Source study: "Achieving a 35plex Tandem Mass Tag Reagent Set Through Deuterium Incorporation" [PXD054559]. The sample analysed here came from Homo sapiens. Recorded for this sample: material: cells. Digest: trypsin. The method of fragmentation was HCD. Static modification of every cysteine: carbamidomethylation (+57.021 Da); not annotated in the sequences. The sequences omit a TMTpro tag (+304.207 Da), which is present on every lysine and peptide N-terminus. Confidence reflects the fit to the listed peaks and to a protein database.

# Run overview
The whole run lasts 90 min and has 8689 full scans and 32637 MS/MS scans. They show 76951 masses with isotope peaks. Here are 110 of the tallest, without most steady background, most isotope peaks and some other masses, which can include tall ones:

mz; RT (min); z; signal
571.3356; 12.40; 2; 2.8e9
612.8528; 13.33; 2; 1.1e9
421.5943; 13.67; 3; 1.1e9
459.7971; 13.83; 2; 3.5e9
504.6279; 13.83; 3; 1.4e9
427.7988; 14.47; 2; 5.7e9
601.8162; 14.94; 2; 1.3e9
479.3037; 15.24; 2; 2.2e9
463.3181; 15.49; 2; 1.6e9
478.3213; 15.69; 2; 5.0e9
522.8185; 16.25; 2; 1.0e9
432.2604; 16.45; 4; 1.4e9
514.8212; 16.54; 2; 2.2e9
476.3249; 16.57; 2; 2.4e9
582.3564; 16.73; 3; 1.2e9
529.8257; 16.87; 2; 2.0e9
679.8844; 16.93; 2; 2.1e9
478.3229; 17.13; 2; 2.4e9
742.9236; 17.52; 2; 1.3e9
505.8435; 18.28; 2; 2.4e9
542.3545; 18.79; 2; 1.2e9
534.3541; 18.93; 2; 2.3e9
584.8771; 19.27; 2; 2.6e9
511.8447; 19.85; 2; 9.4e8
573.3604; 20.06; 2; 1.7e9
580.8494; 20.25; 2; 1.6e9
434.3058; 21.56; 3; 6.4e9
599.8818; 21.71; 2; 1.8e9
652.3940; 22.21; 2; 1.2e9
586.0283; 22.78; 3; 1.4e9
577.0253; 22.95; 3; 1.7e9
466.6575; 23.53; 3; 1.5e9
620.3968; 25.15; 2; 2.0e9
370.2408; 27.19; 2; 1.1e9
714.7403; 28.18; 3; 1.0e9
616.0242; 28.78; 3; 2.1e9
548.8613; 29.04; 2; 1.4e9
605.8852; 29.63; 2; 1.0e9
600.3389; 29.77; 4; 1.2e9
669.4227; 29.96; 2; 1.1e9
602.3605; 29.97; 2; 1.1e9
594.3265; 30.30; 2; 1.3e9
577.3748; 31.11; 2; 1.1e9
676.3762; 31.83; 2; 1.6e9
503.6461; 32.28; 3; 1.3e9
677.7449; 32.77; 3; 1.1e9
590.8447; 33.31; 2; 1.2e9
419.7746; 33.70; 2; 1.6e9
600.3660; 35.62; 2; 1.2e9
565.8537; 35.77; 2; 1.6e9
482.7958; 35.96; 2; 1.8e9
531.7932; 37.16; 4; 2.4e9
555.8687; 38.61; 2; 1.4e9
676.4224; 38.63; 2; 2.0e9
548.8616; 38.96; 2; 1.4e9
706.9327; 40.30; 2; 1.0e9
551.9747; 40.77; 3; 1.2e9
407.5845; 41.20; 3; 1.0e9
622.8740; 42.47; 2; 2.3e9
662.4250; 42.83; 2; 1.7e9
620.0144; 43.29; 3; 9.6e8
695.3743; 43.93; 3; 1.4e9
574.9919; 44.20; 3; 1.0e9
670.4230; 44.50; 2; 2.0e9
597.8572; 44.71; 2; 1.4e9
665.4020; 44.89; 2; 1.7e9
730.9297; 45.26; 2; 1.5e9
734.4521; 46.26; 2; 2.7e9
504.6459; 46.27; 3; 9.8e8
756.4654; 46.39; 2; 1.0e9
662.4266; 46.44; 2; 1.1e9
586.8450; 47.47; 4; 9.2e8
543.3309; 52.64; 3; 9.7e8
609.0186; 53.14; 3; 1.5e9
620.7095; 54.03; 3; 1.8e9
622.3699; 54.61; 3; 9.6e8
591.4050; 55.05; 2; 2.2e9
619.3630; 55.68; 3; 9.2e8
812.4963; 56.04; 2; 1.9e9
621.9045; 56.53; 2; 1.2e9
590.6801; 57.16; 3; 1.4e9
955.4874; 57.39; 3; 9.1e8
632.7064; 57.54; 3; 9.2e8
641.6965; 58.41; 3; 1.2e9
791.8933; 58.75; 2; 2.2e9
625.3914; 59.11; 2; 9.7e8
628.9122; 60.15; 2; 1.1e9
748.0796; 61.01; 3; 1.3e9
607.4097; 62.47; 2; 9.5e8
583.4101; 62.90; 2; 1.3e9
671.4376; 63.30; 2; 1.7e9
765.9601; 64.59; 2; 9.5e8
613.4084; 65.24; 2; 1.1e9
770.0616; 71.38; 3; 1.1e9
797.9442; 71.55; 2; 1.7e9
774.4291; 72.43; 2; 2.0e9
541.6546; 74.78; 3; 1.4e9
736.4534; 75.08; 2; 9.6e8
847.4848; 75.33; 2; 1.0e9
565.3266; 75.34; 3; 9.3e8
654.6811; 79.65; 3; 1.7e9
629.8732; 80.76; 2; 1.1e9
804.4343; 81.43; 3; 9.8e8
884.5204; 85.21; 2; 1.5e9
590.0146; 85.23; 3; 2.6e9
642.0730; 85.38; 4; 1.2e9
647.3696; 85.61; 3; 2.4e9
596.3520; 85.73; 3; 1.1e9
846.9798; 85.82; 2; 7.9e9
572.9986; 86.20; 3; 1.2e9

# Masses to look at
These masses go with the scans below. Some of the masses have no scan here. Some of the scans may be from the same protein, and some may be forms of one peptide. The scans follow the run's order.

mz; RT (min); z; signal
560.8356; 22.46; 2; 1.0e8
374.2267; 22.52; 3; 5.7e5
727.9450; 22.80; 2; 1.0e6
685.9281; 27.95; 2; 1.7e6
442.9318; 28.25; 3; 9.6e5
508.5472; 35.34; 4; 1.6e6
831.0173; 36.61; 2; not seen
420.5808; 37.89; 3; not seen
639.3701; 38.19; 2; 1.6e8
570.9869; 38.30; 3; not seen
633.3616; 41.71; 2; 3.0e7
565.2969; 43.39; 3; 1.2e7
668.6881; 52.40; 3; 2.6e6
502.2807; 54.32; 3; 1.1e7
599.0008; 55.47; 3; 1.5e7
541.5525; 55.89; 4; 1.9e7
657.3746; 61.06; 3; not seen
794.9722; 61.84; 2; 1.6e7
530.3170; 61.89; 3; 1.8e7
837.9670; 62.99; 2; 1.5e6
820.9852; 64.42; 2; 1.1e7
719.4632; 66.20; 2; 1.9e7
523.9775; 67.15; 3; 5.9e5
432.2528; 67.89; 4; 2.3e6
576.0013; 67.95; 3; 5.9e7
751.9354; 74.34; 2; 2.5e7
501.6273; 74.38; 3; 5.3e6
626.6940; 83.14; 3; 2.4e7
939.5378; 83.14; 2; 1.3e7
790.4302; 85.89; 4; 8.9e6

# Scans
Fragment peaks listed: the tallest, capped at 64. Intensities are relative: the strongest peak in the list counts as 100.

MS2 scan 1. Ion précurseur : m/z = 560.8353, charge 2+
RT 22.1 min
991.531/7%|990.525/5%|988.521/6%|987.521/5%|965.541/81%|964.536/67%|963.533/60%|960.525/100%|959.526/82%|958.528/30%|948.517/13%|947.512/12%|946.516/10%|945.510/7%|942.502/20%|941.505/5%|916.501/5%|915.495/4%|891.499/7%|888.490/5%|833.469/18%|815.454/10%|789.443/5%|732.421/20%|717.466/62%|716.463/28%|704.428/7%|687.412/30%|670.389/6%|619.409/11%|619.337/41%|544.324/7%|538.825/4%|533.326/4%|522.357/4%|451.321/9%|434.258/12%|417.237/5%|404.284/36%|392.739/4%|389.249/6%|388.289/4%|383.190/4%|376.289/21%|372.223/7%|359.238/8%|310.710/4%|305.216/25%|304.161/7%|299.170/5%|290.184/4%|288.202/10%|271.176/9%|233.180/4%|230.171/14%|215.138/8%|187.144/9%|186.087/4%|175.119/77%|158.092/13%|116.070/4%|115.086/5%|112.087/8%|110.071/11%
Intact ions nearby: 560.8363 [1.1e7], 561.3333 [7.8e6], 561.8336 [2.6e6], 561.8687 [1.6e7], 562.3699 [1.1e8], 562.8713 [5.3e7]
ID: EQGITLR
Estimated probability: 95%
Source protein: Mitotic spindle assembly checkpoint protein MAD2A (MAD2L1, Q13257)
Identified fragments:
  112.087 imm R-NH3
  158.092 y1-NH3
  175.119 y1
  271.176 y2-NH3
  288.202 y2
  299.170 internal-QGI
  305.216 cleaved tag
  372.223 y3-NH3
  389.249 y3
  434.258 b1
  619.337 b3
  670.389 y6-NH3
  687.412 y6
  704.428 a4
  732.421 b4
  815.454 b5-H2O
  833.469 b5

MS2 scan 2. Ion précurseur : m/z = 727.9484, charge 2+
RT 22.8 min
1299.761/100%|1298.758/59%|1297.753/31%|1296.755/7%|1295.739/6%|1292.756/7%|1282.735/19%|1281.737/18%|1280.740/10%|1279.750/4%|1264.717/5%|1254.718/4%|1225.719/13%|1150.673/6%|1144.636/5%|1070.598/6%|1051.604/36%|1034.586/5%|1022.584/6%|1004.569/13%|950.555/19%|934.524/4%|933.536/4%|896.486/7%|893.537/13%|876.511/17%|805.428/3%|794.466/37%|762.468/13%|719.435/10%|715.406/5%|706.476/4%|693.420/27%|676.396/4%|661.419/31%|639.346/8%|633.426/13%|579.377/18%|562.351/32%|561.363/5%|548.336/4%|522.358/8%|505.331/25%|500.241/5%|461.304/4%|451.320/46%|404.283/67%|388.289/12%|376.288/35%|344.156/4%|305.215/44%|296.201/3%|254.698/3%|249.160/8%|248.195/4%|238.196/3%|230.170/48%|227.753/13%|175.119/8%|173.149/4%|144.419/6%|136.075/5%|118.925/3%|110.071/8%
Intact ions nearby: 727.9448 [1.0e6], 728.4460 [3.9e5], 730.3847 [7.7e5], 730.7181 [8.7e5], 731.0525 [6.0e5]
ID: VTGVTNQK
Estimated probability: 99%
Source protein: Angiomotin (AMOT, Q4VCS5)
Identified fragments:
  305.215 cleaved tag
  344.156 internal-TNQ
  376.288 a1
  404.283 b1
  451.320 y1
  505.331 b2
  562.351 b3
  579.377 y2
  633.426 a4
  661.419 b4
  676.396 y3-NH3
  693.420 y3
  719.435 prec-NH3++
  762.468 b5
  794.466 y4
  876.511 b6
  893.537 y5
  933.536 y6-NH3
  950.555 y6
  1004.569 b7
  1034.586 y7-NH3
  1051.604 y7

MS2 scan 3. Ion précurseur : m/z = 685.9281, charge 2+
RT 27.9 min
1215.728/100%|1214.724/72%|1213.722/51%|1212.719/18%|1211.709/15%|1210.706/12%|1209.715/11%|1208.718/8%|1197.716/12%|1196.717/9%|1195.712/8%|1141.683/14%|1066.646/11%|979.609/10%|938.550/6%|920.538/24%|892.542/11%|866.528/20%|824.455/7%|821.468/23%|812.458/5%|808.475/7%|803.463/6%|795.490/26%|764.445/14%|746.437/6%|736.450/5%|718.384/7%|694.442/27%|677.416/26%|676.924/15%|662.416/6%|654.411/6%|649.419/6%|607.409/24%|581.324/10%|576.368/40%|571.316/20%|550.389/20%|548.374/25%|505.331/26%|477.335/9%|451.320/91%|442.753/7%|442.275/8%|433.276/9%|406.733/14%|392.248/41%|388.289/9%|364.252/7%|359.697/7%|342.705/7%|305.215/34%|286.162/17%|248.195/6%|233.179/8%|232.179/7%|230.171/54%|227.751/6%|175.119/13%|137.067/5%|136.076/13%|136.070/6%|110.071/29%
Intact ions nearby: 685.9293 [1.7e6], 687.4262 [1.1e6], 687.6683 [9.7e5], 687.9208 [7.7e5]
ID: SLATSGVK
Estimated probability: 99%
Source protein: Angiomotin (AMOT, Q4VCS5)
Identified fragments:
  305.215 cleaved tag
  364.252 a1
  392.248 b1
  451.320 y1
  477.335 a2
  505.331 b2
  548.374 a3
  550.389 y2
  576.368 b3
  607.409 y3
  649.419 a4
  676.924 prec-H2O++
  677.416 b4
  694.442 y4
  736.450 a5
  746.437 b5-H2O
  764.445 b5
  795.490 y5
  803.463 b6-H2O
  821.468 b6
  866.528 y6
  892.542 a7
  920.538 b7
  979.609 y7

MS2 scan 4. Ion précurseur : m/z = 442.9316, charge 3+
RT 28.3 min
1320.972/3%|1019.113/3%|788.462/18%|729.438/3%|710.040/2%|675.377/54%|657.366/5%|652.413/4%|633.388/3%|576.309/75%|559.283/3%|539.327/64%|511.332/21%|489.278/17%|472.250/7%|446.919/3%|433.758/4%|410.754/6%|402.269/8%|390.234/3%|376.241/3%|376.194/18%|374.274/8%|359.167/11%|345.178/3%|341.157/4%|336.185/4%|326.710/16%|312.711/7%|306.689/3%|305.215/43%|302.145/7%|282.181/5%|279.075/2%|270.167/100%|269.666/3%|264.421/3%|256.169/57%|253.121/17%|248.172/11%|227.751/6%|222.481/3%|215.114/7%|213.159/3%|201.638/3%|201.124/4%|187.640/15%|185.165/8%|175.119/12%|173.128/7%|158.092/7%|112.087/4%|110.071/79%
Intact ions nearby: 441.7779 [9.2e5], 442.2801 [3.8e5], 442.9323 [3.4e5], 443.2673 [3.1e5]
ID: PHLVSLGSGR
Estimated probability: 99%
Source protein: Pleckstrin homology-like domain family B member 1 (PHLDB1, Q86UU1)
Identified fragments:
  110.071 imm H
  112.087 imm R-NH3
  158.092 y1-NH3
  173.128 internal-SL-CO
  175.119 y1
  185.165 internal-LV-CO
  201.124 internal-SL
  213.159 internal-LV
  215.114 y2-NH3
  270.167 b2++
  302.145 y3-NH3
  305.215 cleaved tag
  326.710 b3++
  345.178 internal-SLGS
  359.167 y4-NH3
  374.274 a1
  376.194 y4
  376.241 b4++
  402.269 b1
  410.754 b5-H2O++
  472.250 y5-NH3
  489.278 y5
  511.332 a2
  539.327 b2
  559.283 y6-NH3
  576.309 y6
  652.413 b3
  657.366 y7-H2O
  675.377 y7
  788.462 y8

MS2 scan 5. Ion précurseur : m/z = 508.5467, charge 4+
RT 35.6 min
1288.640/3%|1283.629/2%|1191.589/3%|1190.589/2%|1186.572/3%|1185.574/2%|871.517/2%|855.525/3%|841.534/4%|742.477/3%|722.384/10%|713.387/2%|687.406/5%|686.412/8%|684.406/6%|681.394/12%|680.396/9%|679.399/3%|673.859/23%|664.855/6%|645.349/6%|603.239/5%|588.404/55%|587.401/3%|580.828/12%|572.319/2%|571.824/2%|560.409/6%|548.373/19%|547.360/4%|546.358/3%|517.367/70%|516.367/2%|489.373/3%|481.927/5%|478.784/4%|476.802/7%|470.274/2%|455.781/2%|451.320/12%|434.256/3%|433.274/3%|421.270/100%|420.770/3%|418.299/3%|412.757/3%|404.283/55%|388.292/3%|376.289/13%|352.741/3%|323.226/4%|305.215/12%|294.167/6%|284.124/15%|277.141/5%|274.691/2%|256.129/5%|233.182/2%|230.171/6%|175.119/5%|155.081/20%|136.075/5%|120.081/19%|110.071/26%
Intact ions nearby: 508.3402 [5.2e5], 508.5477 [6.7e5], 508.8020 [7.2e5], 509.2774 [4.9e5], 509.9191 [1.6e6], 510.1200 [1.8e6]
ID: VLAPGEFGN[Deamidated]HRPK
Estimated probability: 99%
Source protein: BMP-2-inducible protein kinase (BMP2K, Q9NSY1)
Identified fragments:
  110.071 imm H
  120.081 imm F
  155.081 internal-PG
  274.691 y2++
  284.124 internal-PGE
  294.167 internal-HR
  305.215 cleaved tag
  352.741 y3++
  376.289 a1
  404.283 b1
  412.757 y4-NH3++
  421.270 y4++
  451.320 y1
  470.274 y5-NH3++
  478.784 y5++
  481.927 y10+++
  489.373 a2
  517.367 b2
  548.373 y2
  560.409 a3
  572.319 y7-NH3++
  580.828 y7++
  588.404 b3
  603.239 internal-PGEFGN[Deamidated]
  645.349 y8++
  664.855 y9-H2O++
  673.859 y9++
  713.387 y10-H2O++
  722.384 y10++
  742.477 b5
  841.534 y4
  871.517 b6

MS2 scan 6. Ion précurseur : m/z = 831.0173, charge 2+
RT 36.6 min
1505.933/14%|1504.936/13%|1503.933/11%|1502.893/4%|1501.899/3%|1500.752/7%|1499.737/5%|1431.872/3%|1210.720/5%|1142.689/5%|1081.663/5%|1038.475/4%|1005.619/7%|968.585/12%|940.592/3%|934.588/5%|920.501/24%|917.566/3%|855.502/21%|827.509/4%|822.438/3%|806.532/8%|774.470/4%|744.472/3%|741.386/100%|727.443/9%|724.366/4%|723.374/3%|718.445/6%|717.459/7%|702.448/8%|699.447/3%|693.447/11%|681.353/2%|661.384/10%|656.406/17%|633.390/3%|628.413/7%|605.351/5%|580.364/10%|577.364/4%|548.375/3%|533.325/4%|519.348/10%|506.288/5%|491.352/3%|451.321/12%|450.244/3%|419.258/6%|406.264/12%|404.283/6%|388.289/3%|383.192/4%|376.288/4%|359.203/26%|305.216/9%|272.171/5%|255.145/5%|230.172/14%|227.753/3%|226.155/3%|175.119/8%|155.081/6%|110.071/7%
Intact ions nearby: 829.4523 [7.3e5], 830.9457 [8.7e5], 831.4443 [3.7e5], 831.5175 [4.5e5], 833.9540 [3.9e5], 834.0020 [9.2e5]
ID: TLHAQIIEK
Estimated probability: 99%
Source protein: Angiomotin (AMOT, Q4VCS5)
Identified fragments:
  110.071 imm H
  305.216 cleaved tag
  406.264 b1
  450.244 internal-LHAQ
  451.321 y1
  491.352 a2
  519.348 b2
  580.364 y2
  628.413 a3
  656.406 b3
  693.447 y3
  699.447 a4
  727.443 b4
  806.532 y4
  827.509 a5
  855.502 b5
  917.566 y5-NH3
  934.588 y5
  940.592 a6
  968.585 b6
  1005.619 y6
  1081.663 b7
  1142.689 y7
  1210.720 b8

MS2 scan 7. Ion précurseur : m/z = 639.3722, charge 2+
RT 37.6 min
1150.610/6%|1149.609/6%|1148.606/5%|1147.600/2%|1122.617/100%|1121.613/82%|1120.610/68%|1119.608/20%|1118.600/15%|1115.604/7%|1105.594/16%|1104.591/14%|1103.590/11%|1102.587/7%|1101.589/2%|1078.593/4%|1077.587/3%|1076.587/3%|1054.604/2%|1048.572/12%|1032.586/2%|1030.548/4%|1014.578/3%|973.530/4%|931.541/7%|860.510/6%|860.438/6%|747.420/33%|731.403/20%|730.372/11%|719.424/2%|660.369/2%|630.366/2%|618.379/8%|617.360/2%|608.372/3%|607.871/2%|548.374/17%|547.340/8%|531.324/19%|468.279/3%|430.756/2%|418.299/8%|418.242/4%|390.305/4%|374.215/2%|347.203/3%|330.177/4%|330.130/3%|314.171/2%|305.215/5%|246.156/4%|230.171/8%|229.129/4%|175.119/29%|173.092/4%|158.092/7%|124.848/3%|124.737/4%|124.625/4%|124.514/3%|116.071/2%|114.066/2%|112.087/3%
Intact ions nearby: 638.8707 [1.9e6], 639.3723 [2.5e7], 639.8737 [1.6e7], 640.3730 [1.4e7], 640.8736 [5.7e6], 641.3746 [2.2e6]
ID: LEAELATAR
Estimated probability: 99%
Source protein: Angiomotin (AMOT, Q4VCS5)
Identified fragments:
  112.087 imm R-NH3
  158.092 y1-NH3
  175.119 y1
  229.129 y2-NH3
  246.156 y2
  305.215 cleaved tag
  314.171 internal-AEL
  330.130 internal-EAE
  330.177 y3-NH3
  347.203 y3
  390.305 a1
  418.242 y4
  418.299 b1
  531.324 y5
  547.340 b2
  618.379 b3
  630.366 prec-H2O++
  660.369 y6
  719.424 a4
  731.403 y7
  747.420 b4
  860.438 y8
  860.510 b5
  931.541 b6
  1014.578 b7-H2O
  1032.586 b7

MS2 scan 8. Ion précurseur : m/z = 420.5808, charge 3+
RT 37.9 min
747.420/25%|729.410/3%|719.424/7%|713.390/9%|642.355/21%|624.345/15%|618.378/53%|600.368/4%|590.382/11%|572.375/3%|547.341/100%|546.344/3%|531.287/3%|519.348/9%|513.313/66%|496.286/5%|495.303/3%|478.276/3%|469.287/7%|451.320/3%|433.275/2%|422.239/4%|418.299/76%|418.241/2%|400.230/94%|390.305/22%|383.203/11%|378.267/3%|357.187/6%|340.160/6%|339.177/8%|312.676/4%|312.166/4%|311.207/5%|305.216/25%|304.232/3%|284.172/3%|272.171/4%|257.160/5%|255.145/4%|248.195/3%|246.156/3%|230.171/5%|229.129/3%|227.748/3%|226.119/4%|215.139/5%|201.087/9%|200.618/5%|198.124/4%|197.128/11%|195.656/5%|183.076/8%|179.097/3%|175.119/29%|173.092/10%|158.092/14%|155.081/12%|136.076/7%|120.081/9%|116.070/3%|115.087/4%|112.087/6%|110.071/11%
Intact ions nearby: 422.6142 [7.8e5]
Compared with scan 7, this peptide measures about 18.01 Da lighter. Shared peaks include that scan's b1, b2, b3, b4, y1 and y2. Moved by the same mass: scan 7's y4 to 400.230, y5 to 513.313, y6 to 642.355, y7 to 713.390.
ID: LEAELAT[Dehydrated]AR
Estimated probability: 90%
Source protein: Angiomotin (AMOT, Q4VCS5)
Identified fragments:
  112.087 imm R-NH3
  155.081 internal-AT[Dehydrated]
  158.092 y1-NH3
  173.092 internal-EA-CO
  175.119 y1
  183.076 internal-EA-H2O
  200.618 y4++
  201.087 internal-EA
  226.119 internal-AT[Dehydrated]A
  229.129 y2-NH3
  246.156 y2
  257.160 y5++
  305.216 cleaved tag
  312.166 y3-NH3
  312.676 y6-H2O++
  383.203 y4-NH3
  390.305 a1
  400.230 y4
  418.299 b1
  495.303 y5-H2O
  496.286 y5-NH3
  513.313 y5
  519.348 a2
  547.341 b2
  590.382 a3
  600.368 b3-H2O
  618.378 b3
  624.345 y6-H2O
  642.355 y6
  713.390 y7
  719.424 a4
  729.410 b4-H2O
  747.420 b4

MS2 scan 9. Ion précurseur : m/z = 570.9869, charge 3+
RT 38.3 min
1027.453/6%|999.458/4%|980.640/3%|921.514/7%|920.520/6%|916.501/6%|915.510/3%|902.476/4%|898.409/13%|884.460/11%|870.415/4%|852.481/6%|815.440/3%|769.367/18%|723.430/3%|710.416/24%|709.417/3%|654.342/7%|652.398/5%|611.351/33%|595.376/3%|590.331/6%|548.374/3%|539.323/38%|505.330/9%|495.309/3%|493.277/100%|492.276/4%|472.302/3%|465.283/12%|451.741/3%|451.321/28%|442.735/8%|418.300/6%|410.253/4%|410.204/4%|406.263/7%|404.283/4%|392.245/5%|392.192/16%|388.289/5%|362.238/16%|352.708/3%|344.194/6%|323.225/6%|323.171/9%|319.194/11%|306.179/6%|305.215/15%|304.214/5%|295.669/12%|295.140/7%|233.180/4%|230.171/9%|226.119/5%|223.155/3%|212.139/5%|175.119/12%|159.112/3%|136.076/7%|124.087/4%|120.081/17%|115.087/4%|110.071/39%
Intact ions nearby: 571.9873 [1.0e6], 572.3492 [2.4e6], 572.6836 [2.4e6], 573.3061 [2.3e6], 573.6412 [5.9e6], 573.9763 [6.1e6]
ID: GMPPQSVVCK
Estimated probability: 99%
Source protein: Angiomotin (AMOT, Q4VCS5)
Identified fragments:
  305.215 cleaved tag
  306.179 y2++
  323.171 internal-PPQ
  362.238 b1
  410.204 internal-PPQS
  451.321 y1
  465.283 a2
  493.277 b2
  590.331 b3
  611.351 y2
  710.416 y3
  815.440 b5
  884.460 b6-H2O
  902.476 b6

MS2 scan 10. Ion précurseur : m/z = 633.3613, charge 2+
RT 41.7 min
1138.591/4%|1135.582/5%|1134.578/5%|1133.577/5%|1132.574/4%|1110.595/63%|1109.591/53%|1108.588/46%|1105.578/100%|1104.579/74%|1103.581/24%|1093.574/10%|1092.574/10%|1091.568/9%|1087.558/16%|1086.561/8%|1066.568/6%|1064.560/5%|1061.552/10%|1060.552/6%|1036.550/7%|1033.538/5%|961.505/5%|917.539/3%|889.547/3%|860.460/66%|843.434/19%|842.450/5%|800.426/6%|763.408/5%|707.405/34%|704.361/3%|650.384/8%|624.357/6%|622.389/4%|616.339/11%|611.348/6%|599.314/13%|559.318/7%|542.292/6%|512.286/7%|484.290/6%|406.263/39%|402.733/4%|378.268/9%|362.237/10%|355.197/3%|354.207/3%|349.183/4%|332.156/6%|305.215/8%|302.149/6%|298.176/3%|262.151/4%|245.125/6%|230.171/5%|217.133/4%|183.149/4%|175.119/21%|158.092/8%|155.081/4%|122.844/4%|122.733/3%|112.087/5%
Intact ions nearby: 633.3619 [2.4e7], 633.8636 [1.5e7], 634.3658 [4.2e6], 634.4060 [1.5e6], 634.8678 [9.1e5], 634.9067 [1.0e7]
ID: TPFGPLSSR
Estimated probability: 99%
Source protein: Forkhead box protein K1 (FOXK1, P85037)
Identified fragments:
  112.087 imm R-NH3
  158.092 y1-NH3
  175.119 y1
  245.125 y2-NH3
  262.151 y2
  298.176 internal-PLS
  302.149 internal-PFG
  305.215 cleaved tag
  332.156 y3-NH3
  349.183 y3
  355.197 internal-GPLS
  378.268 a1
  406.263 b1
  512.286 internal-PFGPL
  542.292 y5-NH3
  559.318 y5
  599.314 y6-NH3
  616.339 y6
  622.389 a3
  624.357 prec-H2O++
  650.384 b3
  707.405 b4
  763.408 y7
  842.450 y8-H2O
  843.434 y8-NH3
  860.460 y8
  889.547 a6
  917.539 b6

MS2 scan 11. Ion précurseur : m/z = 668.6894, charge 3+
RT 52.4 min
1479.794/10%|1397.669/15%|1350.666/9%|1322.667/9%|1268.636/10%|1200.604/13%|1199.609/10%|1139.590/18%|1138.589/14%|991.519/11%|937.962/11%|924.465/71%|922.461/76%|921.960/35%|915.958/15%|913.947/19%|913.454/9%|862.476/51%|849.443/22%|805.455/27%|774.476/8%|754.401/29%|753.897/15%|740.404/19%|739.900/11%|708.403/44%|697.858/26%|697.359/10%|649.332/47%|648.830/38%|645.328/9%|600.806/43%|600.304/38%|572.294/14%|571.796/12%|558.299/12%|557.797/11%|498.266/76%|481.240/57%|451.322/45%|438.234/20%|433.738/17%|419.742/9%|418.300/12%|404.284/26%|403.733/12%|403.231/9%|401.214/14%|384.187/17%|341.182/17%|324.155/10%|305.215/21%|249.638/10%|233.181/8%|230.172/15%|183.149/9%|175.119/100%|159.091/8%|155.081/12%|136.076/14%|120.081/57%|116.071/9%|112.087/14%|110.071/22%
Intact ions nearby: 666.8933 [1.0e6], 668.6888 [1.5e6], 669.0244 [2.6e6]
ID: FREEFEGPPLPPER
Estimated probability: 99%
Source protein: BEN domain-containing protein 3 (BEND3, Q5T5X7)
Identified fragments:
  112.087 imm R-NH3
  120.081 imm F
  155.081 internal-GP
  175.119 y1
  249.638 y4++
  305.215 cleaved tag
  324.155 internal-PPE
  384.187 y3-NH3
  401.214 y3
  403.231 y7++
  433.738 b4++
  481.240 y4-NH3
  498.266 y4
  571.796 b6++
  572.294 b6++ isotope
  600.304 b7++
  600.806 b7++ isotope
  648.830 b8++
  649.332 b8++ isotope
  697.359 b9++
  708.403 y6
  753.897 b10++
  805.455 y7
  849.443 b4-NH3
  862.476 y8
  991.519 y9
  1138.589 y10
  1139.590 y10 isotope
  1199.609 b7
  1200.604 b7 isotope

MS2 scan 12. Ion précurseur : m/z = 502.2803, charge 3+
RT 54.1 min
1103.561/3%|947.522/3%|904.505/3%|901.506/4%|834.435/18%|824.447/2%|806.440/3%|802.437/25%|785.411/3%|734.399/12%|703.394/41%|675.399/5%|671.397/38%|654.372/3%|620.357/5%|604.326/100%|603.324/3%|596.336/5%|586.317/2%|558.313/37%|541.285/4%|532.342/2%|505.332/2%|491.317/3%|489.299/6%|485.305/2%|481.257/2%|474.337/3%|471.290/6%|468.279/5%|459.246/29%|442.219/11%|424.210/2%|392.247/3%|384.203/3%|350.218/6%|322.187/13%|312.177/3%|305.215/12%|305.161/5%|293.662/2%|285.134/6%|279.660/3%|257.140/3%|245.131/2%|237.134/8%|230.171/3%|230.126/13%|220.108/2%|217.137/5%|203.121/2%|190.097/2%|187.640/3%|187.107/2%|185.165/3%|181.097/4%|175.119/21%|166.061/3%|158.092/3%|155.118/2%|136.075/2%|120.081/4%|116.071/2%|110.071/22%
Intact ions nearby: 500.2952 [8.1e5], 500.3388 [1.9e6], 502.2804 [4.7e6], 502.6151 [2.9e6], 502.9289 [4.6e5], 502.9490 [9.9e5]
ID: PSDVMLVHFR
Estimated probability: 99%
Source protein: Ataxin-2-like protein (ATXN2L, Q8WWM7)
Identified fragments:
  110.071 imm H
  120.081 imm F
  158.092 y1-NH3
  175.119 y1
  217.137 internal-ML-CO
  230.126 y3++
  237.134 internal-VH
  245.131 internal-ML
  257.140 internal-HF-CO
  279.660 y4++
  285.134 internal-HF
  305.161 y2-NH3
  305.215 cleaved tag
  322.187 y2
  350.218 internal-LVH
  384.203 internal-VHF
  442.219 y3-NH3
  459.246 y3
  471.290 b2-H2O
  481.257 internal-MLVH
  489.299 b2
  541.285 y4-NH3
  558.313 y4
  586.317 b3-H2O
  604.326 b3
  654.372 y5-NH3
  671.397 y5
  675.399 a4
  703.394 b4
  785.411 y6-NH3
  802.437 y6
  806.440 a5
  834.435 b5
  901.506 y7
  947.522 b6
  1103.561 y9

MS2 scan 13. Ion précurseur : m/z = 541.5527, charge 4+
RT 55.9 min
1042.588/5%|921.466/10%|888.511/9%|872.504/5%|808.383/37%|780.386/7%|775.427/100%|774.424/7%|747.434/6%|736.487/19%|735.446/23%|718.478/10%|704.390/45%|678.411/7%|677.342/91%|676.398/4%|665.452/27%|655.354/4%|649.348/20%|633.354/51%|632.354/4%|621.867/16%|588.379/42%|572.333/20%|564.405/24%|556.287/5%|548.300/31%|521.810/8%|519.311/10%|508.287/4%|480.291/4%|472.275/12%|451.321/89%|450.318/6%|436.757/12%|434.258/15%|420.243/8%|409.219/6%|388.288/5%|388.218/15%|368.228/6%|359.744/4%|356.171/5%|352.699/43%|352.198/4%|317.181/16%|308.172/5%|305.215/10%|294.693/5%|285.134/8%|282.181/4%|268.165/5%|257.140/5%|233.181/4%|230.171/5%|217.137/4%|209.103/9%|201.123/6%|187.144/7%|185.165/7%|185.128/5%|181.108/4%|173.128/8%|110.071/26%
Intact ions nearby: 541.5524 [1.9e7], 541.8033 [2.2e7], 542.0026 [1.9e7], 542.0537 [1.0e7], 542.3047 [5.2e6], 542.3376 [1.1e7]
ID: ENEMLVTVAHFHK
Estimated probability: 99%
Source protein: Ubiquitin carboxyl-terminal hydrolase 7 (USP7, Q93009)
Identified fragments:
  110.071 imm H
  173.128 internal-VT-CO
  181.108 internal-AH-CO
  201.123 internal-VT
  209.103 internal-AH
  257.140 internal-HF-CO
  285.134 internal-HF
  294.693 y2++
  305.215 cleaved tag
  308.172 internal-VAH
  356.171 internal-AHF
  368.228 y3++
  409.219 internal-TVAH
  434.258 b1
  436.757 y4++
  451.321 y1
  472.275 y5++
  521.810 y6++
  548.300 b2
  572.333 y7++
  588.379 y2
  621.867 y8++
  649.348 a3
  677.342 b3
  678.411 y9++
  735.446 y3
  780.386 a4
  808.383 b4
  872.504 y4
  921.466 b5

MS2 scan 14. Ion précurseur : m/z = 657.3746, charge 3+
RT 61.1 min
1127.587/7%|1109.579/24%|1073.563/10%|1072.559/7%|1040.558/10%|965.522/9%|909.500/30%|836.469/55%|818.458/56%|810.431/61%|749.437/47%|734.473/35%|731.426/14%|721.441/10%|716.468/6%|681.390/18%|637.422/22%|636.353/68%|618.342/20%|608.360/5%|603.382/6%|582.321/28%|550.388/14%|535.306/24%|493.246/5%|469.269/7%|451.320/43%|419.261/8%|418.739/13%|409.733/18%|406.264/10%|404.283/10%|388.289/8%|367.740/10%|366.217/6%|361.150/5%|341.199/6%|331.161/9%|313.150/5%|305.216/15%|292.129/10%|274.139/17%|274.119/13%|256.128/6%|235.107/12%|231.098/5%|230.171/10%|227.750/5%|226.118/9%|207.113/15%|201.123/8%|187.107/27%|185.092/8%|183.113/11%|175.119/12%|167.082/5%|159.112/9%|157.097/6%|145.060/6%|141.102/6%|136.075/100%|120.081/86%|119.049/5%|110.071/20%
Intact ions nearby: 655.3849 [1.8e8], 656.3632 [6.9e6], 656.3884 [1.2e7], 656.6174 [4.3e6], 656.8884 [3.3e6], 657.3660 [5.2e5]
ID: NYVEVYYPSVK with an M+1 precursor
Estimated probability: 90%
Source protein: BEN domain-containing protein 3 (BEND3, Q5T5X7)
Identified fragments:
  136.075 imm Y
  305.216 cleaved tag
  367.740 y4++
  419.261 b1
  451.320 y1
  550.388 y2
  582.321 b2
  637.422 y3
  681.390 b3
  716.468 y4-H2O
  734.473 y4
  810.431 b4
  909.500 b5
  1072.559 b6
  1073.563 b6 isotope

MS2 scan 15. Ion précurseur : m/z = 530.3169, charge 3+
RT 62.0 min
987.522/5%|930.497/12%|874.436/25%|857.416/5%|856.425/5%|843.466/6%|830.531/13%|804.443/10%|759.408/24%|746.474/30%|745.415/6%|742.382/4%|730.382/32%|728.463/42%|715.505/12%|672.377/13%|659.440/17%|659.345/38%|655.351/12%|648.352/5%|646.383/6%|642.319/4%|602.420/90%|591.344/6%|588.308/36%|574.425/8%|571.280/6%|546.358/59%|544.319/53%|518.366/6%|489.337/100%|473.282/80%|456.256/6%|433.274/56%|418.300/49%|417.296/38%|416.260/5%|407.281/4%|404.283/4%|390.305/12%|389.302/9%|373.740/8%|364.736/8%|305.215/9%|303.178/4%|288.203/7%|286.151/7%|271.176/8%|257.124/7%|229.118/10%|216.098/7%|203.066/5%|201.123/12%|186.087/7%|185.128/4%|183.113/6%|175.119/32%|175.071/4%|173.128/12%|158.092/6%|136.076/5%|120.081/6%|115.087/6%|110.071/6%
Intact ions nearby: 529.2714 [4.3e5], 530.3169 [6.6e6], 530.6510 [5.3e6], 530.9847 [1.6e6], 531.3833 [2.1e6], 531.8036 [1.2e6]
ID: LAILDSQAGQIR
Estimated probability: 99%
Source protein: Pleckstrin homology-like domain family B member 1 (PHLDB1, Q86UU1)
Identified fragments:
  158.092 y1-NH3
  175.071 internal-DS-CO
  175.119 y1
  185.128 internal-AI
  186.087 internal-GQ
  201.123 internal-LD-CO
  203.066 internal-DS
  216.098 internal-SQ
  229.118 internal-LD
  257.124 internal-QAG
  271.176 y2-NH3
  288.203 y2
  305.215 cleaved tag
  390.305 a1
  416.260 y3
  418.300 b1
  456.256 y4-NH3
  473.282 y4
  489.337 b2
  544.319 y5
  574.425 a3
  602.420 b3
  655.351 y6-NH3
  672.377 y6
  715.505 b4
  742.382 y7-NH3
  759.408 y7
  830.531 b5
  856.425 y8-H2O
  857.416 y8-NH3
  874.436 y8
  987.522 y9

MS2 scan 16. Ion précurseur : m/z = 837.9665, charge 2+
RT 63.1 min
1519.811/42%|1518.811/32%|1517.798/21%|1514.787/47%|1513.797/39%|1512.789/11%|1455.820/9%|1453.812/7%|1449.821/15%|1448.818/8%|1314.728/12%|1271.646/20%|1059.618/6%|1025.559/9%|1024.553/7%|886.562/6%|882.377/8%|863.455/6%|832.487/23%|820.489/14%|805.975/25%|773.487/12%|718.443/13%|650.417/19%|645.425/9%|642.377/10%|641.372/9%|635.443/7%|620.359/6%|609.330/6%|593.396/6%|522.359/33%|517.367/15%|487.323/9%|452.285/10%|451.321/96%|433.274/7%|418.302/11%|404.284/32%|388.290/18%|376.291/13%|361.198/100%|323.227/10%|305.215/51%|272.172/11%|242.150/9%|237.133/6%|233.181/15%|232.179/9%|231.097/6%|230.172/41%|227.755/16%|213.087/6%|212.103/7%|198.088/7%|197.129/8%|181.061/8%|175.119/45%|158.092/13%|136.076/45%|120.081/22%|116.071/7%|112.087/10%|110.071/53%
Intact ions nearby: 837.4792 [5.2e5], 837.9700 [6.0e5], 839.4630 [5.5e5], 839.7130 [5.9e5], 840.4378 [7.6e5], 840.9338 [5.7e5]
ID: VLQQLQQGDWR
Estimated probability: 99%
Source protein: BMP-2-inducible protein kinase (BMP2K, Q9NSY1)
Identified fragments:
  112.087 imm R-NH3
  158.092 y1-NH3
  175.119 y1
  305.215 cleaved tag
  361.198 y2
  376.291 a1
  404.284 b1
  517.367 b2
  645.425 b3
  773.487 b4
  886.562 b5
  1271.646 y10
  1314.728 b9

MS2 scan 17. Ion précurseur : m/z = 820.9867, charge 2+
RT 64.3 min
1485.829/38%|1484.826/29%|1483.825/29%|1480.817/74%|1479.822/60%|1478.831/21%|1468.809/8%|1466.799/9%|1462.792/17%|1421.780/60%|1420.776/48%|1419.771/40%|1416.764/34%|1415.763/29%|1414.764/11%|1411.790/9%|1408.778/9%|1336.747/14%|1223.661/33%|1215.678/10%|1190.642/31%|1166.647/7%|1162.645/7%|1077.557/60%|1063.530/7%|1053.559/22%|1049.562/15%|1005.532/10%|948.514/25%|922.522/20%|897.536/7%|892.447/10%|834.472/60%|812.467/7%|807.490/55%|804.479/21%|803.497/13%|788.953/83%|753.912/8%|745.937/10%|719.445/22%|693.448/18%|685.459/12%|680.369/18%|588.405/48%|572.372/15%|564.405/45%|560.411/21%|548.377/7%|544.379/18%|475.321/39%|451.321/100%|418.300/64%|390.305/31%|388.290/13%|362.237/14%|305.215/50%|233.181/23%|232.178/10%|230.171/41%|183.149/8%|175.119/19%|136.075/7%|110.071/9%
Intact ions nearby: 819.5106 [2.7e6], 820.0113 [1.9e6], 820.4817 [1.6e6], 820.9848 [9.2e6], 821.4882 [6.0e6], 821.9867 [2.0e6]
ID: LGLMDNEIK
Estimated probability: 90%
Source protein: Tumor necrosis factor receptor superfamily member 10B (TNFRSF10B, O14763)
Identified fragments:
  305.215 cleaved tag
  390.305 a1
  418.300 b1
  451.321 y1
  475.321 b2
  560.411 a3
  564.405 y2
  588.405 b3
  693.448 y3
  719.445 b4
  807.490 y4
  812.467 prec-NH3++
  834.472 b5
  922.522 y5
  948.514 b6
  1049.562 a7
  1053.559 y6
  1077.557 b7
  1162.645 a8
  1166.647 y7
  1190.642 b8
  1223.661 y8

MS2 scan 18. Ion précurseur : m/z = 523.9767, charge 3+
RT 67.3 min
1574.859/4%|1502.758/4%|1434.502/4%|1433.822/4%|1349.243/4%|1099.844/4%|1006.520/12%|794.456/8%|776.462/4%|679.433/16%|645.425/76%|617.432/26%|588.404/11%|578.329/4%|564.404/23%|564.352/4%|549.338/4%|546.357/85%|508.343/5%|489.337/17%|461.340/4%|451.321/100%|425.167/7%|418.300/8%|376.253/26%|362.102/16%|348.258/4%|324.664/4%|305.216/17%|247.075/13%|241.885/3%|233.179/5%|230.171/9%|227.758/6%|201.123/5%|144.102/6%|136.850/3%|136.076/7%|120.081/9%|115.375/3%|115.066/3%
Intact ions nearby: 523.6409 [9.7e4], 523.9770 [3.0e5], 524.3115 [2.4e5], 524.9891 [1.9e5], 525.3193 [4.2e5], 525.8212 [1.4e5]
ID: ALGVMDDLK
Estimated probability: 99%
Source protein: Alpha-1,3-mannosyl-glycoprotein 2-beta-N-acetylglucosaminyltransferase (MGAT1, P26572)
Identified fragments:
  247.075 internal-MD
  305.216 cleaved tag
  348.258 a1
  362.102 internal-MDD
  376.253 b1
  451.321 y1
  461.340 a2
  489.337 b2
  546.357 b3
  564.404 y2
  617.432 a4
  645.425 b4
  679.433 y3
  776.462 b5
  794.456 y4
  1006.520 b7

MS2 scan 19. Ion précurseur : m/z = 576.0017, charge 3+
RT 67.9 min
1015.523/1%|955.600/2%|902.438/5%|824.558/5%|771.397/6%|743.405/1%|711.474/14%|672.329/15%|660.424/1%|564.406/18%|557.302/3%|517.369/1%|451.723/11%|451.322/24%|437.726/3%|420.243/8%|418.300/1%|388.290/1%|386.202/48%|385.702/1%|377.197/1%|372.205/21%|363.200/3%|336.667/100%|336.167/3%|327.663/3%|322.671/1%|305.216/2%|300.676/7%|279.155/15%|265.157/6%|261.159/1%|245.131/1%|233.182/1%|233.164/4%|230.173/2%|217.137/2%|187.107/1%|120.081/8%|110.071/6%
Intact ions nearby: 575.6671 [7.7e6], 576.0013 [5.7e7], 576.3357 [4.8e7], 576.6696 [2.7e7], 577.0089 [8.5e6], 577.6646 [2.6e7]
ID: DHDVMLFLK
Estimated probability: 99%
Source protein: Ubiquitin carboxyl-terminal hydrolase 7 (USP7, Q93009)
Identified fragments:
  110.071 imm H
  120.081 imm F
  217.137 internal-ML-CO
  233.164 internal-LF-CO
  245.131 internal-ML
  261.159 internal-LF
  279.155 b2++
  305.216 cleaved tag
  327.663 b3-H2O++
  336.667 b3++
  377.197 b4-H2O++
  386.202 b4++
  420.243 b1
  451.322 y1
  451.723 b5++
  557.302 b2
  564.406 y2
  672.329 b3
  711.474 y3
  743.405 a4
  771.397 b4
  824.558 y4
  902.438 b5
  955.600 y5
  1015.523 b6

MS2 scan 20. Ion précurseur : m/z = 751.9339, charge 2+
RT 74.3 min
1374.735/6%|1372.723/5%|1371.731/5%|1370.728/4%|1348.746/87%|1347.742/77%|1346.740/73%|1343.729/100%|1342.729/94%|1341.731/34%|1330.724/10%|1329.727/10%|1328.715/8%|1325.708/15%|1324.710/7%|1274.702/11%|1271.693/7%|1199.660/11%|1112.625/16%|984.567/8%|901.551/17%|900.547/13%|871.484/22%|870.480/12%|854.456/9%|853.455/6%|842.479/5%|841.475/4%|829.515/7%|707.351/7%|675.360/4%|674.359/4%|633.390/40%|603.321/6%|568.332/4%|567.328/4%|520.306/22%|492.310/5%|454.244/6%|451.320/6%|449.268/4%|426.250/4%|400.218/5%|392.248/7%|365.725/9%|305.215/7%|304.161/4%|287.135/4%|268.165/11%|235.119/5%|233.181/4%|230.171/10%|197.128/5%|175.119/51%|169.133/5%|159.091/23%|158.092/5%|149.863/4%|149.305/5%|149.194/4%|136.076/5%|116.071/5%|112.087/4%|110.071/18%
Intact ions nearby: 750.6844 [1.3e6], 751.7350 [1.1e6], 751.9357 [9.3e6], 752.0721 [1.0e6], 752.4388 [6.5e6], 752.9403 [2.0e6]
ID: SGALPVAWLER
Estimated probability: 99%
Source protein: GPI-anchor transamidase component GPAA1 (GPAA1, O43292)
Identified fragments:
  112.087 imm R-NH3
  158.092 y1-NH3
  159.091 imm W
  175.119 y1
  268.165 internal-PVA
  287.135 y2-NH3
  304.161 y2
  305.215 cleaved tag
  392.248 b1
  400.218 y3-NH3
  449.268 b2
  454.244 internal-PVAW
  492.310 a3
  520.306 b3
  567.328 internal-PVAWL
  603.321 y4
  633.390 b4
  674.359 y5
  829.515 b6
  853.455 y7-NH3
  870.480 y7
  900.547 b7

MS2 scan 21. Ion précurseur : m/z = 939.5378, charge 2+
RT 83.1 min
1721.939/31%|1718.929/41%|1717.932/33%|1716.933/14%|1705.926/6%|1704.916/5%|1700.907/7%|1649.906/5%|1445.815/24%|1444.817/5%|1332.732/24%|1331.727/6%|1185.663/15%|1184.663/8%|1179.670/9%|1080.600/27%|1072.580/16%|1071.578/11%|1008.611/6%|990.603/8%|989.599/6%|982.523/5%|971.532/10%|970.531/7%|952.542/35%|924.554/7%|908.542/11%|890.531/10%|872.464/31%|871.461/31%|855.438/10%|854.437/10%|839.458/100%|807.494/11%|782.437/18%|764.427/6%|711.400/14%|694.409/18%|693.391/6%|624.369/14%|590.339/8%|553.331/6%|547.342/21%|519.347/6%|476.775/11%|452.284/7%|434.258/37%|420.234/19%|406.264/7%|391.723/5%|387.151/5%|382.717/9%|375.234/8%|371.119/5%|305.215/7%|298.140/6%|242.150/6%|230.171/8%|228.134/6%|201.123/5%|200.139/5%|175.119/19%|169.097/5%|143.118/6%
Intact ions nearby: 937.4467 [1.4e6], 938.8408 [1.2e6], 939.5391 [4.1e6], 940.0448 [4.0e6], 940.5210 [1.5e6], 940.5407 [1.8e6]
ID: EIFLTVPVGGGESLR
Estimated probability: 99%
Source protein: Borealin (CDCA8, Q53HL2)
Identified fragments:
  175.119 y1
  305.215 cleaved tag
  375.234 y3
  406.264 a1
  434.258 b1
  519.347 a2
  547.342 b2
  694.409 b3
  807.494 b4
  854.437 y9-NH3
  855.438 y9-NH3 isotope
  871.461 y9
  872.464 y9 isotope
  890.531 b5-H2O
  908.542 b5
  970.531 y10
  989.599 b6-H2O
  1071.578 y11
  1184.663 y12
  1331.727 y13
  1444.817 y14

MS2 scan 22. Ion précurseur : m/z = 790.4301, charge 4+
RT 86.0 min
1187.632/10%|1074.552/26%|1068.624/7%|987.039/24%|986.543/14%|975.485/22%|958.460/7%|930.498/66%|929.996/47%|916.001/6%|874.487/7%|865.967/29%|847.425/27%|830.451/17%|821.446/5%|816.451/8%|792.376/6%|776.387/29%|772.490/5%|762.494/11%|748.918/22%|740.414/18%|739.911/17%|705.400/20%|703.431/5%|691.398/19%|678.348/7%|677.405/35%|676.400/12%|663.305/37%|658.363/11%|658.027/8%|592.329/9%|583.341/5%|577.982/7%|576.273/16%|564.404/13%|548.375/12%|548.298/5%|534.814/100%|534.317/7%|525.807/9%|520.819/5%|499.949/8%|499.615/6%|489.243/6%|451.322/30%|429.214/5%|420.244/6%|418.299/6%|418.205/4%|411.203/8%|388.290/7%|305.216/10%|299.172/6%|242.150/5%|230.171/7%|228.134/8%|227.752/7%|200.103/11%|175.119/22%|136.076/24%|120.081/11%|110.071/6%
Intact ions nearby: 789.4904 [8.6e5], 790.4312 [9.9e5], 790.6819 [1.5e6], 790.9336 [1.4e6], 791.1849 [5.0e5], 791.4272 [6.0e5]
ID: DESKPPFSYAQLIVQAISSAQDR
Estimated probability: 99%
Source protein: Forkhead box protein K1 (FOXK1, P85037)
Identified fragments:
  120.081 imm F
  136.076 imm Y
  175.119 y1
  200.103 internal-AQ
  228.134 internal-VQ
  242.150 internal-QL
  299.172 internal-VQA
  305.216 cleaved tag
  418.205 y3
  420.244 b1
  429.214 internal-PPFS
  489.243 y4
  525.807 b4-H2O++
  534.814 b4++
  576.273 y5
  583.341 b5++
  663.305 y6
  705.400 b7++
  739.911 b8-H2O++
  740.414 b8-NH3++
  748.918 b8++
  776.387 y7
  821.446 b9-H2O++
  830.451 b9++
  847.425 y8
  865.967 b10++
  929.996 b11++
  930.498 b11++ isotope
  958.460 y9-NH3
  975.485 y9
  986.543 b12++
  987.039 b12++ isotope
  1068.624 b4
  1074.552 y10
  1187.632 y11

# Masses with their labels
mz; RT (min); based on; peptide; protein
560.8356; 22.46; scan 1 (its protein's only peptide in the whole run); EQGITLR; MAD2L1 (rests on one peptide)
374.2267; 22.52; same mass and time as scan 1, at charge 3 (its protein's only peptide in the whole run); EQGITLR; MAD2L1 (rests on one peptide)
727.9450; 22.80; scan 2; VTGVTNQK; AMOT
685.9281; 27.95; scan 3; SLATSGVK; AMOT
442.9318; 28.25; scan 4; PHLVSLGSGR; PHLDB1
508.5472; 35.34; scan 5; VLAPGEFGN[Deamidated]HRPK; BMP2K
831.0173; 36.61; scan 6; TLHAQIIEK; AMOT
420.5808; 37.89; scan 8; LEAELAT[Dehydrated]AR; AMOT
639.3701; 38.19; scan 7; LEAELATAR; AMOT
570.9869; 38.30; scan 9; GMPPQSVVCK; AMOT
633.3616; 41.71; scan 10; TPFGPLSSR; FOXK1
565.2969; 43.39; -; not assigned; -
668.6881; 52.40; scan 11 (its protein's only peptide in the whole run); FREEFEGPPLPPER; BEND3 (rests on one peptide)
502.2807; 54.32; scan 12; PSDVMLVHFR; ATXN2L
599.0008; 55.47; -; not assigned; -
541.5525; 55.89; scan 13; ENEMLVTVAHFHK; USP7
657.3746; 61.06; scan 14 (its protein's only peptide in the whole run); NYVEVYYPSVK with an M+1 precursor; BEND3 (rests on one peptide)
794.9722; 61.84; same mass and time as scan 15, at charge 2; LAILDSQAGQIR; PHLDB1
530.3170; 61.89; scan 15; LAILDSQAGQIR; PHLDB1
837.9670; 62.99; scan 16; VLQQLQQGDWR; BMP2K
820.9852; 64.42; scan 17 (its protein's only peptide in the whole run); LGLMDNEIK; TNFRSF10B (rests on one peptide)
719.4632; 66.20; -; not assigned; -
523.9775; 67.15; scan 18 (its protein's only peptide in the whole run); ALGVMDDLK; MGAT1 (rests on one peptide)
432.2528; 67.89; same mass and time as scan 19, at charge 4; DHDVMLFLK; USP7
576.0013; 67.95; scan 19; DHDVMLFLK; USP7
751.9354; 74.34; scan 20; SGALPVAWLER; GPAA1
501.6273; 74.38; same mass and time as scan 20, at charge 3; SGALPVAWLER; GPAA1
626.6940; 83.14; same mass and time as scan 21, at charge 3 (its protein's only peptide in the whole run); EIFLTVPVGGGESLR; CDCA8 (rests on one peptide)
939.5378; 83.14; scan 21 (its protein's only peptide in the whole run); EIFLTVPVGGGESLR; CDCA8 (rests on one peptide)
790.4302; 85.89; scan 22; DESKPPFSYAQLIVQAISSAQDR; FOXK1

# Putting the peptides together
- Scans 2, 3, 6, 7, 8 and 9: 5 peptides of Angiomotin (AMOT, Q4VCS5). These scans cover residues 133-140, 182-189, 246-255, 554-562 and 750-758 of its 1084 residues.
- Scans 4 and 15: 2 peptides of Pleckstrin homology-like domain family B member 1 (PHLDB1, Q86UU1). These scans cover residues 40-49 and 848-859 of its 1377 residues.
- Scans 5 and 16: 2 peptides of BMP-2-inducible protein kinase (BMP2K, Q9NSY1). These scans cover residues 398-410 and 437-447 of its 1161 residues.
- Scans 10 and 22: 2 peptides of Forkhead box protein K1 (FOXK1, P85037). These scans cover residues 302-324 and 407-415 of its 733 residues.
- Scans 11 and 14: 2 peptides of BEN domain-containing protein 3 (BEND3, Q5T5X7). These scans cover residues 309-319 and 680-693 of its 828 residues.
- Scans 13 and 19: 2 peptides of Ubiquitin carboxyl-terminal hydrolase 7 (USP7, Q93009). These scans cover residues 682-690 and 985-997 of its 1102 residues.